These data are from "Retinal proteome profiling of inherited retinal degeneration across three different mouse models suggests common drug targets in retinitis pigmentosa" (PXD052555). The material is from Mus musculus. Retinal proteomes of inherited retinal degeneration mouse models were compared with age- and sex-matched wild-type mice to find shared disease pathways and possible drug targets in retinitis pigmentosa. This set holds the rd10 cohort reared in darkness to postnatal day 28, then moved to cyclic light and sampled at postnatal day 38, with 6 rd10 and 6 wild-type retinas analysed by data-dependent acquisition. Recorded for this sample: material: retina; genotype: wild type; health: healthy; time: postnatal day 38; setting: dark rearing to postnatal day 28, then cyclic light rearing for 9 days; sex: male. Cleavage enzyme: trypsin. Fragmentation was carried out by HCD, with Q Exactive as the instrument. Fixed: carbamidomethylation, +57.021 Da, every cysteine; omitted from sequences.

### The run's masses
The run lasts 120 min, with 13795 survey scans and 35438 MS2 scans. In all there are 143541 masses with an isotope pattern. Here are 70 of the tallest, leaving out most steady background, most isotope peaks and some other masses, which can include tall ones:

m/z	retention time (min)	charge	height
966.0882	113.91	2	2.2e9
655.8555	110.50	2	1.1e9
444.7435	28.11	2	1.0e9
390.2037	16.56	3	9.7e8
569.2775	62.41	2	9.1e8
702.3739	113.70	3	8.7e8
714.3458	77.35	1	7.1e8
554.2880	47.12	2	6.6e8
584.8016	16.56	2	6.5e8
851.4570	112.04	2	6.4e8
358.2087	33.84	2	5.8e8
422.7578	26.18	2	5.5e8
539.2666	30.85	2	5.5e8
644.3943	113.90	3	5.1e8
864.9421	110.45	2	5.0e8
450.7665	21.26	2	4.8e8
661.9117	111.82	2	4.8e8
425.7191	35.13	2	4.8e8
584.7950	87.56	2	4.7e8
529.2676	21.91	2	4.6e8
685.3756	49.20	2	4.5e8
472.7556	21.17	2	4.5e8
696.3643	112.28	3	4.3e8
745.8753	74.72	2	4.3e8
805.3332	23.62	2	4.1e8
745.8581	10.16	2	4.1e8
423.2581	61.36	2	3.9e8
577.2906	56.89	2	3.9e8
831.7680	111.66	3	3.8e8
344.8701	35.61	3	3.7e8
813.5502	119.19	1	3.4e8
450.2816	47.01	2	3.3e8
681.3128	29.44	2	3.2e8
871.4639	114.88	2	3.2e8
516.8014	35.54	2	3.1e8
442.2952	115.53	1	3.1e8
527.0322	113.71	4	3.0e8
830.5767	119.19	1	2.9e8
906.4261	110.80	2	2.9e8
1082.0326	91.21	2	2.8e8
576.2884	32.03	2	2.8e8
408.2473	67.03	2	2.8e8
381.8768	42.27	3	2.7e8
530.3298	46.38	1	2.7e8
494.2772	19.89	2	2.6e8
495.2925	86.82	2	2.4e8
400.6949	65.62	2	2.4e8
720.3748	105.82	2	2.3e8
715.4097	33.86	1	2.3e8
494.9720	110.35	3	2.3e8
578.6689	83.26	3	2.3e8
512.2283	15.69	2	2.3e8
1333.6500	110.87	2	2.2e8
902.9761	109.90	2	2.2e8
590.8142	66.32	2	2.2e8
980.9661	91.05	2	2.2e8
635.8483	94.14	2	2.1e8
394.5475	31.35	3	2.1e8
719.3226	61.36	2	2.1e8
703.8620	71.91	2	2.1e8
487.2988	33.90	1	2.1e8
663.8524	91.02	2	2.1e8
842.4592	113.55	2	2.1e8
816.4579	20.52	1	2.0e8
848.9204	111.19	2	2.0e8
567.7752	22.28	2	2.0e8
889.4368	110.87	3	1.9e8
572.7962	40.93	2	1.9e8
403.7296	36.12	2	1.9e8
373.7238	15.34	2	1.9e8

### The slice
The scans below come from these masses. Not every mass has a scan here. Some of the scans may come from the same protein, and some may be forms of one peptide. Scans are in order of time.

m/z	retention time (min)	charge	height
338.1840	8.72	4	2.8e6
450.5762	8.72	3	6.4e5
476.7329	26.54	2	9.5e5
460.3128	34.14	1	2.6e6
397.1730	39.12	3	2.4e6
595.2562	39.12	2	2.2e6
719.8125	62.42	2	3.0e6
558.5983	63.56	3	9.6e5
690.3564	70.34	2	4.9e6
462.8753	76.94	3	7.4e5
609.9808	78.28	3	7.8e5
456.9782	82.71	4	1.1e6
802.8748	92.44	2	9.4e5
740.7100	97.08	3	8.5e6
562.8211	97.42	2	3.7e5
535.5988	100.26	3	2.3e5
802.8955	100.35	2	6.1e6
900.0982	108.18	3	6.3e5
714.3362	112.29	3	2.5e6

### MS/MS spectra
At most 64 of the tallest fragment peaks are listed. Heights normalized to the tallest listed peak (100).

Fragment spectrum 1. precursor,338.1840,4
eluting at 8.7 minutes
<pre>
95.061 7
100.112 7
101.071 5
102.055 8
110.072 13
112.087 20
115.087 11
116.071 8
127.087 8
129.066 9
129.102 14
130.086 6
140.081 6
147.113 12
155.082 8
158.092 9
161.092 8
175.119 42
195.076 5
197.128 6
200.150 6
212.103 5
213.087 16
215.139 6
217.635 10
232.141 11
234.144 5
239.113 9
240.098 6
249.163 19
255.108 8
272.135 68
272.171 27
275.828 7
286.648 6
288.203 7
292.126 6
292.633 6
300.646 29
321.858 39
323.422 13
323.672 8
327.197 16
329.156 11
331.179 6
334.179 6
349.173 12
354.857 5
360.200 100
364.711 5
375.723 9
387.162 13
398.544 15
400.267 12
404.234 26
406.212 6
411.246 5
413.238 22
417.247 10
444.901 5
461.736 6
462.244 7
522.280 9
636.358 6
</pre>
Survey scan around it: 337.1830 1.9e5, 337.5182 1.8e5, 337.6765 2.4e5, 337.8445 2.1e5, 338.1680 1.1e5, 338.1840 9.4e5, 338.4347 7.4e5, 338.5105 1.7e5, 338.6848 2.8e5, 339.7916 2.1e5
Ion assignments: immonium Q at 101.071 | immonium R-NH3 at 112.087 | internal-GP-CO at 127.087 | internal-GP at 155.082 | y1-NH3 at 158.092 | y1 at 175.119 | b2-NH3 at 255.108 | b2 at 272.135 | y2 at 272.171 | b5^2 at 300.646 | y8^3 at 321.858 | y5^2 at 327.197 | internal-DRG at 329.156 | b6^2 at 349.173 | y9^3 at 360.200 | y6^2 at 375.723 | b3 at 387.162 | y10^3 at 398.544 | y7^2 at 404.234 | y3-NH3 at 411.246 | y5-NH3 at 636.358
Best match: RDDRGPPQRPR [near certain, 99%]
From: Eukaryotic translation initiation factor 4B (Eif4b, Q8BGD9)

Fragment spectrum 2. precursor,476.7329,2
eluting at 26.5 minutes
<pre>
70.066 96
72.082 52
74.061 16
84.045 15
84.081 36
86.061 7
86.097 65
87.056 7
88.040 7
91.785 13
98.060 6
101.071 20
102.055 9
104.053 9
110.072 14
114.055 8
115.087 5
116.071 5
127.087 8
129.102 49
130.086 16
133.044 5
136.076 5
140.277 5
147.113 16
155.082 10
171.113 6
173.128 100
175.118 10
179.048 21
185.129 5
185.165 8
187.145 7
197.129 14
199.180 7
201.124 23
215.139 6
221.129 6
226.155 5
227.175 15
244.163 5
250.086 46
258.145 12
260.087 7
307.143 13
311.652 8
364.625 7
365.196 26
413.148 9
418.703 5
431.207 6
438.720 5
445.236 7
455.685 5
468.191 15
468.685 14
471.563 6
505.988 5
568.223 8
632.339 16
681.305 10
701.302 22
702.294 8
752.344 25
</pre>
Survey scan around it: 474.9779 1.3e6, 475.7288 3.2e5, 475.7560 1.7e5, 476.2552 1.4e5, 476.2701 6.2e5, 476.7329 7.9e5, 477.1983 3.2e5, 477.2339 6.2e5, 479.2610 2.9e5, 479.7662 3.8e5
Ion assignments: immonium V at 72.082 | a1 at 74.061 | immonium K-NH3 at 84.081 | immonium L/I at 86.097 | y1-H2O at 129.102 | y1-NH3 at 130.086 | immonium C(cam) at 133.044 | y1 at 147.113 | a2 at 173.128 | b2 at 201.124 | a3 at 244.163 | y2 at 307.143 | y4 at 568.223 | y5 at 681.305 | y6 at 752.344
Best match: TVALCTCK [near certain, 99%]
From: CDGSH iron-sulfur domain-containing protein 3, mitochondrial (Cisd3, B1AR13)

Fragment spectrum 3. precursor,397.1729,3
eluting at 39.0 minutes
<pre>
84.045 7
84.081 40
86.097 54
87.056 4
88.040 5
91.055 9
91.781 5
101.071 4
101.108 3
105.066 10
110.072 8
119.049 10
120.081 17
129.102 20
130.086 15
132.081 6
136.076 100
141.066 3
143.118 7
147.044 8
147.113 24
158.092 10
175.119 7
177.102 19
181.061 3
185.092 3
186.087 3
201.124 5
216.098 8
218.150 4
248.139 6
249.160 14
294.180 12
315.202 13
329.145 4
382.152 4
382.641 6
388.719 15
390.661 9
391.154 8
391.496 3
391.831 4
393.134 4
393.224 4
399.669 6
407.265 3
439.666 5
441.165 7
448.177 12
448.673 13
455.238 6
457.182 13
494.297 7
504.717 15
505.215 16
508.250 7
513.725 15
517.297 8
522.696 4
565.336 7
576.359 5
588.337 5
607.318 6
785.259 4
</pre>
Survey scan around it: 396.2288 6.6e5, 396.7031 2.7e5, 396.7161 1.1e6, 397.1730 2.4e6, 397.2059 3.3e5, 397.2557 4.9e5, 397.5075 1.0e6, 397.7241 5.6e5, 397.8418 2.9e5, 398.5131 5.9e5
Ion assignments: immonium E-H2O at 84.045 | immonium K-NH3 at 84.081 | immonium L/I at 86.097 | immonium N at 87.056 | immonium D at 88.040 | immonium Q at 101.071 | immonium K at 101.108 | y1-H2O at 129.102 | y1-NH3 at 130.086 | immonium Y at 136.076 | y1 at 147.113 | a2 at 249.160 | y6-H2O^2 at 390.661 | y6-NH3^2 at 391.154 | parent-NH3^3 at 391.496 | parent-NH3^3 M+1 at 391.831 | y6^2 at 399.669 | y7-H2O^2 at 448.177 | y7-NH3^2 at 448.673 | y7^2 at 457.182 | y8-H2O^2 at 504.717 | y8-NH3^2 at 505.215 | y8^2 at 513.725
Best match: YIDQEELNK and a calcium ion in place of two protons (+37.947 Da), position not fixed by the fragments [very likely, 90%]
From: Heat shock protein HSP 90-alpha (Hsp90aa1, P07901) (or a close relative)

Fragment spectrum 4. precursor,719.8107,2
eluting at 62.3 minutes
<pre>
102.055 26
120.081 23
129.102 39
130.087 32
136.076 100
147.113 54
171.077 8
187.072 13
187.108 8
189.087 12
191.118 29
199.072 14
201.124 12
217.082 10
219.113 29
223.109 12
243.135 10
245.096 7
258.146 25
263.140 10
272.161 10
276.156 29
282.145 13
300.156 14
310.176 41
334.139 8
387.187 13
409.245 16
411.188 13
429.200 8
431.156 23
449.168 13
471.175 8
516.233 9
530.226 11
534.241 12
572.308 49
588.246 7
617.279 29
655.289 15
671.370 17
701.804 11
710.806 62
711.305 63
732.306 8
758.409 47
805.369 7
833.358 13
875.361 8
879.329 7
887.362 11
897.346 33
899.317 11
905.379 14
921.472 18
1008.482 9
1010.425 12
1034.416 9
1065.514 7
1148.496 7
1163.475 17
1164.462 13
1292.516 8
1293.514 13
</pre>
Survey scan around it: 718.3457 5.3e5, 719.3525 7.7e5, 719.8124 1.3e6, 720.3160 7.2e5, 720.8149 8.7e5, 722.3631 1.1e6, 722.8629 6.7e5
Ion assignments: a1 at 102.055 | y1-H2O at 129.102 | y1-NH3 at 130.087 | y1 at 147.113 | b2 at 187.072 | internal-LE at 243.135 | y2-H2O at 258.146 | a3 at 272.161 | y2 at 276.156 | b3-H2O at 282.145 | b3 at 300.156 | y3-H2O at 387.187 | b4-H2O at 411.188 | b4 at 429.200 | y4-H2O at 516.233 | y4 at 534.241 | y11^2 at 655.289 | parent-H2O^2 at 710.806 | parent-NH3^2 at 711.305 | y7-H2O at 879.329 | y7 at 897.346 | b8 at 905.379 | y8 at 1010.425 | b10 at 1163.475 | b11 at 1292.516 | b11 M+1 at 1293.514
Best match: EGLELPEDEEEK plus a sodium ion in place of a proton (+21.982 Da), site not determined [very likely, 90%]
From: Heat shock protein HSP 90-alpha (Hsp90aa1, P07901) (or a close relative)

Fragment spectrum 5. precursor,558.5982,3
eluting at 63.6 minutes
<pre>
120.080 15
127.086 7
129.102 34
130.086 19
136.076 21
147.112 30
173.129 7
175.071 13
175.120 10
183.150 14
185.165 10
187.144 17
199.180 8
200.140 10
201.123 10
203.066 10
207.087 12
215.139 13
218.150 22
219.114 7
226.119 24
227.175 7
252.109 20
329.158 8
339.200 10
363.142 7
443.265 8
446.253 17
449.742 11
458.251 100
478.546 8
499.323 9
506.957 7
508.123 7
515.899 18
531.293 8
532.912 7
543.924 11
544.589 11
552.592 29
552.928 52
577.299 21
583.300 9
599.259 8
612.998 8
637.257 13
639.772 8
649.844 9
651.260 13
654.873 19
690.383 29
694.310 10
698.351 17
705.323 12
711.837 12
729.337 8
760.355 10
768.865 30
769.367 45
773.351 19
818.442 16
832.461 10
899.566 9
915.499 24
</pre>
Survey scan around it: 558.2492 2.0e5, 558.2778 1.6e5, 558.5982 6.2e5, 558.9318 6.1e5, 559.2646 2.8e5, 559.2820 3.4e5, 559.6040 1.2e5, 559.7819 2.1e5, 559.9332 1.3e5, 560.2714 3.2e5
Ion assignments: none
Best match: no confident match

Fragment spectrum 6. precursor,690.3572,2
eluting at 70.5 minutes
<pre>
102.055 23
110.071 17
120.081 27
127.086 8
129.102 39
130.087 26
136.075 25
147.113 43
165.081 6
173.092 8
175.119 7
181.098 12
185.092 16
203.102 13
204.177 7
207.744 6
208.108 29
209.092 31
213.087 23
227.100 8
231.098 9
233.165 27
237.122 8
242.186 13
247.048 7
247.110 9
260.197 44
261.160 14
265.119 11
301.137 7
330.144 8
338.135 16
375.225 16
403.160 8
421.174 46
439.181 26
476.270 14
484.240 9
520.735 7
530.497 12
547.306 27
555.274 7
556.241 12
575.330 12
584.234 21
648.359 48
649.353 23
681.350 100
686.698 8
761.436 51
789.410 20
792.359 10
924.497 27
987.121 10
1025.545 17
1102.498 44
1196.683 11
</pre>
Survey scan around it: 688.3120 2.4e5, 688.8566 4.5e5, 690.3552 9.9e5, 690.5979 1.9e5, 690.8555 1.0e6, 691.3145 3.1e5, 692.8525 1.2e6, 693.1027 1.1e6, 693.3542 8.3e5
Ion assignments: immonium E at 102.055 | y1-H2O at 129.102 | y1-NH3 at 130.087 | immonium Y at 136.075 | y1 at 147.113 | internal-TA at 173.092 | internal-ET-CO at 203.102 | b2-H2O at 208.108 | b2-NH3 at 209.092 | internal-ET-H2O at 213.087 | internal-PE at 227.100 | internal-ET at 231.098 | internal-TY-CO at 237.122 | y2-H2O at 242.186 | y2 at 260.197 | internal-TY at 265.119 | b3-NH3 at 338.135 | y3 at 375.225 | b4-NH3 at 439.181 | y4 at 476.270 | y5 at 547.306 | y6 at 648.359 | parent-H2O^2 at 681.350 | y7 at 761.436 | y8 at 924.497 | y9 at 1025.545 | b10-H2O at 1102.498
Best match: QPETYLTATDLK [near certain, 99%]
From: Interphotoreceptor matrix proteoglycan 1 (Impg1, Q8R1W8)

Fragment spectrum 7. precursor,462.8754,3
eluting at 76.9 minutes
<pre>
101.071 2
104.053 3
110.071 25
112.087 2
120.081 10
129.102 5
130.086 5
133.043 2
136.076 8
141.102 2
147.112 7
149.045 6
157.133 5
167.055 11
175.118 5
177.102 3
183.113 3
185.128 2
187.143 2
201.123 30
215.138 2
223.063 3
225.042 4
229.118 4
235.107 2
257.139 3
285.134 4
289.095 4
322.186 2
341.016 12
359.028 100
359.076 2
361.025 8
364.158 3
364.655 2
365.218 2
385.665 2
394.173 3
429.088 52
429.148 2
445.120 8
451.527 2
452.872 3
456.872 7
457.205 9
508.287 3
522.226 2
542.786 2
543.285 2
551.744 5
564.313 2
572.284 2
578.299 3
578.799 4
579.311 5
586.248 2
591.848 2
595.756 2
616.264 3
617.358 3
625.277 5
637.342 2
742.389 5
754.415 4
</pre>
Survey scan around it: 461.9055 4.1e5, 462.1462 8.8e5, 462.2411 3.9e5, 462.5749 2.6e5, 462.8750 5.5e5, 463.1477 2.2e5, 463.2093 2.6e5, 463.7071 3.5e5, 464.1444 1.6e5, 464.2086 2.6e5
Ion assignments: none
Best match: no confident match

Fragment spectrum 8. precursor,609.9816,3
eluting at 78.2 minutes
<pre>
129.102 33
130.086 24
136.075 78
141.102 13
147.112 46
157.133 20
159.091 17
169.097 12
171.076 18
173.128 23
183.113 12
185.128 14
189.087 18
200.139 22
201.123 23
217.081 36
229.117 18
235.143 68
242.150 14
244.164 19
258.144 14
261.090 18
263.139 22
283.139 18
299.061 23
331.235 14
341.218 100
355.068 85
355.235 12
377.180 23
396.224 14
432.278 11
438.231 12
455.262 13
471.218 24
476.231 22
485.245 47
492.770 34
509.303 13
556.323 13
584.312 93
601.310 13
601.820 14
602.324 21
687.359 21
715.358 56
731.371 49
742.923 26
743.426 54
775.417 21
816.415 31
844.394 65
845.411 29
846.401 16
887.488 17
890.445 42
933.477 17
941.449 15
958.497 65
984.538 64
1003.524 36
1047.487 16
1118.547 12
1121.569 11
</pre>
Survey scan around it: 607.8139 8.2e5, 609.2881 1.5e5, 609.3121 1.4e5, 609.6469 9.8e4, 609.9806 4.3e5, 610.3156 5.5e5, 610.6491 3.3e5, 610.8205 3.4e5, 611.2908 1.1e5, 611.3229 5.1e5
Ion assignments: y1-H2O at 129.102 | y1-NH3 at 130.086 | y1 at 147.112 | y2-H2O at 258.144 | internal-PAN at 283.139 | internal-PANL at 396.224 | y4 at 476.231 | b5 at 485.245 | y9^2 at 492.770 | internal-PANLL at 509.303 | b6 at 584.312 | a7 at 687.359 | b7 at 715.358 | b8 at 844.394 | y8 at 887.488 | b9 at 941.449 | y9 at 984.538
Best match: RAAGEVMEPANLLAEEK [very likely, 90%]
From: V-type proton ATPase subunit D (Atp6v1d, P57746)
Likely interfering peptide: VYNIEFNPPK (2+, m/z 610.82): y2 at 244.164 | b2 at 263.139 | y3 at 341.218 | b3 at 377.180 | y4 at 455.262 | y5 at 602.324 | y6 at 731.371 | y8 at 958.497

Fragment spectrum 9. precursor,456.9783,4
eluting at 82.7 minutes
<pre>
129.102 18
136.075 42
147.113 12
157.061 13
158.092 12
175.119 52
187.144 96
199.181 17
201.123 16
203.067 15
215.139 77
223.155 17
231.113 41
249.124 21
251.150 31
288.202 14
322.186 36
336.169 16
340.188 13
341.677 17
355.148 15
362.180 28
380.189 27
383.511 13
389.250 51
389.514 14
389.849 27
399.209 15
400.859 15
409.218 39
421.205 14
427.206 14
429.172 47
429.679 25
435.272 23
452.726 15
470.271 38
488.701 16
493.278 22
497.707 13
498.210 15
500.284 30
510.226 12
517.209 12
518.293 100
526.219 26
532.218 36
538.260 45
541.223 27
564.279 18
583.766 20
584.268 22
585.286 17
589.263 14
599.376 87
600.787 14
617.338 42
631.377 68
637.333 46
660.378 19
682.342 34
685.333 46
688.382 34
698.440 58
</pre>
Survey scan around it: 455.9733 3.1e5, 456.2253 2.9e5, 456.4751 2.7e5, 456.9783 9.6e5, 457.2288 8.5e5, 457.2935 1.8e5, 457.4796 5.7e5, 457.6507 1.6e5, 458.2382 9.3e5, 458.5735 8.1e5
Ion assignments: y1-NH3 at 158.092 | y1 at 175.119 | a2 at 223.155 | b2 at 251.150 | y2 at 288.202 | b3-H2O at 362.180 | b3 at 380.189 | y3 at 389.250 | b7^2 at 429.172 | parent-NH3^4 at 452.726 | b8-H2O^2 at 488.701 | b4 at 493.278 | b8^2 at 497.707 | b8^2 M+1 at 498.210 | y4-H2O at 500.284 | y4 at 518.293 | b9-H2O^2 at 532.218 | b9^2 at 541.223 | y10-H2O^2 at 600.787 | y5 at 631.377
Best match: HLEINPDHSIIETLR + a calcium ion in place of two protons (+37.947 Da) (site open) [very likely, 90%]
From: Heat shock protein HSP 90-alpha (Hsp90aa1, P07901)

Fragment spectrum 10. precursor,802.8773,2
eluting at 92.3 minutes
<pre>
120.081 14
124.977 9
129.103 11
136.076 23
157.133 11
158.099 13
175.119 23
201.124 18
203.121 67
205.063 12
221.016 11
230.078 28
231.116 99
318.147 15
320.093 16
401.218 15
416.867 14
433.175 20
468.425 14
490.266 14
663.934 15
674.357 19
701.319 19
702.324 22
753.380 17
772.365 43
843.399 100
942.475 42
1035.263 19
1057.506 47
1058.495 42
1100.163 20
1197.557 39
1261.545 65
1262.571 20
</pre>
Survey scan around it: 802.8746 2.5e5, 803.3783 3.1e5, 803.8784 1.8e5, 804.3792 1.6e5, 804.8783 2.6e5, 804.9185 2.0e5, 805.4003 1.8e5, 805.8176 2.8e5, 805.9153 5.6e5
Ion assignments: immonium F at 120.081 | immonium Y at 136.076 | y1 at 175.119 | a2 at 203.121 | internal-GM(ox) at 205.063 | b2 at 231.116 | internal-IGM(ox) at 318.147 | internal-GM(ox)D at 320.093 | b4 at 401.218 | internal-IGM(ox)D at 433.175 | y5 at 701.319 | y6 at 772.365 | y7 at 843.399 | y8 at 942.475 | y9 at 1057.506 | y11-CH4SO at 1197.557 | y11 at 1261.545
Best match: MVIGM(ox)DVAASEFYR [near certain, 99%]
From: Gamma-enolase (Eno2, P17183)

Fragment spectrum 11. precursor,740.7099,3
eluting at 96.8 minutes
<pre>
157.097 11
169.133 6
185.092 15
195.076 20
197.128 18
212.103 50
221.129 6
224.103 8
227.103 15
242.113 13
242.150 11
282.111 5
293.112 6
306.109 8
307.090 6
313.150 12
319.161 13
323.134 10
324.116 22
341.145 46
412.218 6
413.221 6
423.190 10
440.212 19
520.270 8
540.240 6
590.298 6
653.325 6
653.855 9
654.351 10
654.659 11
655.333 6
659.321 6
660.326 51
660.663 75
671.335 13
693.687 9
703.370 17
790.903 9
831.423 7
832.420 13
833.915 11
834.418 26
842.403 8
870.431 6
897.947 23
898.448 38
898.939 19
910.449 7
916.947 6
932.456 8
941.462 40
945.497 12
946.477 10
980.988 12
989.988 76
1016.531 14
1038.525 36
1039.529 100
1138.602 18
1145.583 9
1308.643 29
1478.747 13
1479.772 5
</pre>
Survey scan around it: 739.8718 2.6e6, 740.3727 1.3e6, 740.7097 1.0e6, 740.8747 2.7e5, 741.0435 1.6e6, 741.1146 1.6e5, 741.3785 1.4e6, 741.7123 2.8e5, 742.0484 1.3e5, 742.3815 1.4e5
Ion assignments: internal-PSG-H2O at 224.103 | internal-PSG at 242.113 | b3 at 242.150 | internal-PSGA at 313.150 | y3 at 319.161 | y19^3 at 660.326 | y19^3 M+1 at 660.663 | y6 at 703.370 | y7 at 832.420 | y15^2 at 833.915 | y17^2 at 897.947 | y17^2 M+1 at 898.448 | y18-H2O^2 at 932.456 | y18^2 at 941.462 | y8 at 945.497 | y19-H2O^2 at 980.988 | y19^2 at 989.988 | y9 at 1016.531 | y20^2 at 1039.529 | y10 at 1145.583 | y11 at 1308.643 | y13 at 1478.747
Best match: AAVPSGASTGIYEALELRDGDK [near certain, 99%]
From: Gamma-enolase (Eno2, P17183) (or a close relative)
Likely interfering peptide: NPEVPVNFAEFSK (2+, m/z 739.37): b2 at 212.103 | b3 at 341.145 | b4 at 440.212 | y7 at 842.403 | y9 at 1038.525

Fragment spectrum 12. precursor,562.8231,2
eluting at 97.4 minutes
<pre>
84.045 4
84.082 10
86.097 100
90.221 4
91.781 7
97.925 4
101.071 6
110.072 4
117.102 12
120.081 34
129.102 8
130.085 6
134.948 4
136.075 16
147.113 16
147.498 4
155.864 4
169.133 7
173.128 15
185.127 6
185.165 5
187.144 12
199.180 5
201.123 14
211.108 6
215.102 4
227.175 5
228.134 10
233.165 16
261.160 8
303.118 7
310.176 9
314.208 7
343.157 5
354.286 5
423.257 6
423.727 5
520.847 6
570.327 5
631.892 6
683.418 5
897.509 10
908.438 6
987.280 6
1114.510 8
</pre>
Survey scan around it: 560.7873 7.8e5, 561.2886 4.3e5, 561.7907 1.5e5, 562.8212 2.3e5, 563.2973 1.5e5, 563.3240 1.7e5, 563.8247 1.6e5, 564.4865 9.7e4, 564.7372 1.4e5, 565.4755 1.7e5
Ion assignments: immonium Q-NH3 at 84.045 | immonium K-NH3 at 84.082 | immonium L/I at 86.097 | immonium Q at 101.071 | immonium F at 120.081 | y1-H2O at 129.102 | y1-NH3 at 130.085 | immonium Y at 136.075 | y1 at 147.113 | b2-NH3 at 211.108 | internal-DV at 215.102 | b2 at 228.134 | internal-LF-CO at 233.165 | internal-LF at 261.160 | y2 at 310.176 | b3 at 343.157 | y3 at 423.257 | y4 at 570.327 | y5 at 683.418 | y7 at 897.509
Best match: VQDVLFLYK [near certain, 99%]
From: Protein FAM234A (Fam234a, Q8C0Z1)

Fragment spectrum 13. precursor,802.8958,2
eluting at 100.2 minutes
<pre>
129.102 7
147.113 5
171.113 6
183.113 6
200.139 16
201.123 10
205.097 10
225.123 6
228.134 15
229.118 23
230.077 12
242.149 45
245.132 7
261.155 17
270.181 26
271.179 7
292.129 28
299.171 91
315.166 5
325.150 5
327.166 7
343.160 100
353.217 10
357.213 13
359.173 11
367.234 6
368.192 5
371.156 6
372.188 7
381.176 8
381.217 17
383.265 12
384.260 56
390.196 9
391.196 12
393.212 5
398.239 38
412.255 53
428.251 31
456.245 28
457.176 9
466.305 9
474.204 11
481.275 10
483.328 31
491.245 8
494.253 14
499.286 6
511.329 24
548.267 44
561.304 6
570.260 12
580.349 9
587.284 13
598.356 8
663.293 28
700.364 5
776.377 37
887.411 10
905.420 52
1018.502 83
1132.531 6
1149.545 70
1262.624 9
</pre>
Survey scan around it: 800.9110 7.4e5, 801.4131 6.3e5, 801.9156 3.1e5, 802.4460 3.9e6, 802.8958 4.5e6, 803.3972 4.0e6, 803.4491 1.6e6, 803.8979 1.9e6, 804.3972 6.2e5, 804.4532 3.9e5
Ion assignments: y1-H2O at 129.102 | y1 at 147.113 | internal-NL-CO at 200.139 | a2 at 201.123 | internal-NL at 228.134 | b2 at 229.118 | internal-DN at 230.077 | internal-LM at 245.132 | y2 at 261.155 | a3 at 315.166 | b3-H2O at 325.150 | b3 at 343.160 | internal-NLM at 359.173 | y3-H2O at 372.188 | y3 at 390.196 | a4 at 428.251 | b4 at 456.245 | internal-DNLM at 474.204 | y4 at 491.245 | y5 at 548.267 | b5-NH3 at 570.260 | b5 at 587.284 | y6 at 663.293 | b6 at 700.364 | y7 at 776.377 | y8-H2O at 887.411 | y8 at 905.420 | y9 at 1018.502 | y10 at 1149.545 | y11 at 1262.624
Best match: LDNLMLELDGTENK [near certain, 99%]
From: Gamma-enolase (Eno2, P17183)

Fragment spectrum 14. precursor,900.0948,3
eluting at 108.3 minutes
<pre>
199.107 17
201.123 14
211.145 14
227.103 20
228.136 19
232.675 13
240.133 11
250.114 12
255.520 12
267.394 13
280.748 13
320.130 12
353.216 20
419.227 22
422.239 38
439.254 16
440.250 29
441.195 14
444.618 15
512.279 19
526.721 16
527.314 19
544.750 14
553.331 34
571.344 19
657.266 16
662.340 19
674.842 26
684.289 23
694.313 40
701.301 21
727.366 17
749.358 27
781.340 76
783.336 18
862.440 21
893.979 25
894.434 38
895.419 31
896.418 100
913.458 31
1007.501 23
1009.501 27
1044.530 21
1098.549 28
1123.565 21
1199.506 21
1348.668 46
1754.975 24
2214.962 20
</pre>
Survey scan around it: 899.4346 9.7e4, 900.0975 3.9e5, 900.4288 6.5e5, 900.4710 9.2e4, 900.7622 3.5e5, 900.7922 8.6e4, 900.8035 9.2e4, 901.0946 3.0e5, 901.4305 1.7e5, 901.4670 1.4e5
Ion assignments: b2 at 201.123 | y7 at 783.336 | y8 at 896.418 | b20-NH3 at 2214.962
Best match: LSPDAIP(ox)GKWASRDCMLGMEFSGR selected as M+1 [long shot, 30%] / LSPDAIPGKWASRDCM(ox)LGMEFSGR selected as M+1 [long shot, 15%]
Same sequence; the site is what is uncertain.
From: Fatty acid synthase (Fasn, P19096), if the peptide is right

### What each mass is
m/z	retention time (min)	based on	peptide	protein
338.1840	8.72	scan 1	RDDRGPPQRPR	Eif4b
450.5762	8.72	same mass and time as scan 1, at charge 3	RDDRGPPQRPR	Eif4b
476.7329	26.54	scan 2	TVALCTCK	Cisd3
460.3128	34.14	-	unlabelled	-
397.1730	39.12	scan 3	YIDQEELNK plus a calcium ion in place of two protons (+37.947 Da), site not determined	Hsp90aa1 (or a close relative)
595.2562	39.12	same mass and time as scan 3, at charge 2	YIDQEELNK plus a calcium ion in place of two protons (+37.947 Da), site not determined	Hsp90aa1 (or a close relative)
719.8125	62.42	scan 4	EGLELPEDEEEK, carrying a sodium ion in place of a proton (+21.982 Da) at an undetermined site	Hsp90aa1 (or a close relative)
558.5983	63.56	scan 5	unlabelled	-
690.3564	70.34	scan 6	QPETYLTATDLK	Impg1
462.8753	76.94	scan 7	unlabelled	-
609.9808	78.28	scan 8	RAAGEVMEPANLLAEEK	Atp6v1d
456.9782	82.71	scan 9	HLEINPDHSIIETLR plus a calcium ion in place of two protons (+37.947 Da), site not determined	Hsp90aa1
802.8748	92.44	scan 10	MVIGM(ox)DVAASEFYR	Eno2
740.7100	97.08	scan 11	AAVPSGASTGIYEALELRDGDK	Eno2 (or a close relative)
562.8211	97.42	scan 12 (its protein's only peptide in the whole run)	VQDVLFLYK	Fam234a (rests on one peptide)
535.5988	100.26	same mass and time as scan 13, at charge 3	LDNLMLELDGTENK	Eno2
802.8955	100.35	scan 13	LDNLMLELDGTENK	Eno2
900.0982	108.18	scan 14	LSPDAIP(ox)GKWASRDCMLGMEFSGR selected as M+1 (only a guess)	Fasn, if the peptide is right
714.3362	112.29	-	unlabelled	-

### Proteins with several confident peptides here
- Scans 3, 4 and 9: 3 peptides of Heat shock protein HSP 90-alpha (Hsp90aa1, P07901). These scans cover residues 285-293, 548-559 and 634-648 of its 733 residues. 2 of the peptides could also come from a close relative.
- Scans 10, 11 and 13: 3 peptides of Gamma-enolase (Eno2, P17183). These scans cover residues 33-54, 90-103 and 240-253 of its 434 residues. 1 of the peptides could also come from a close relative.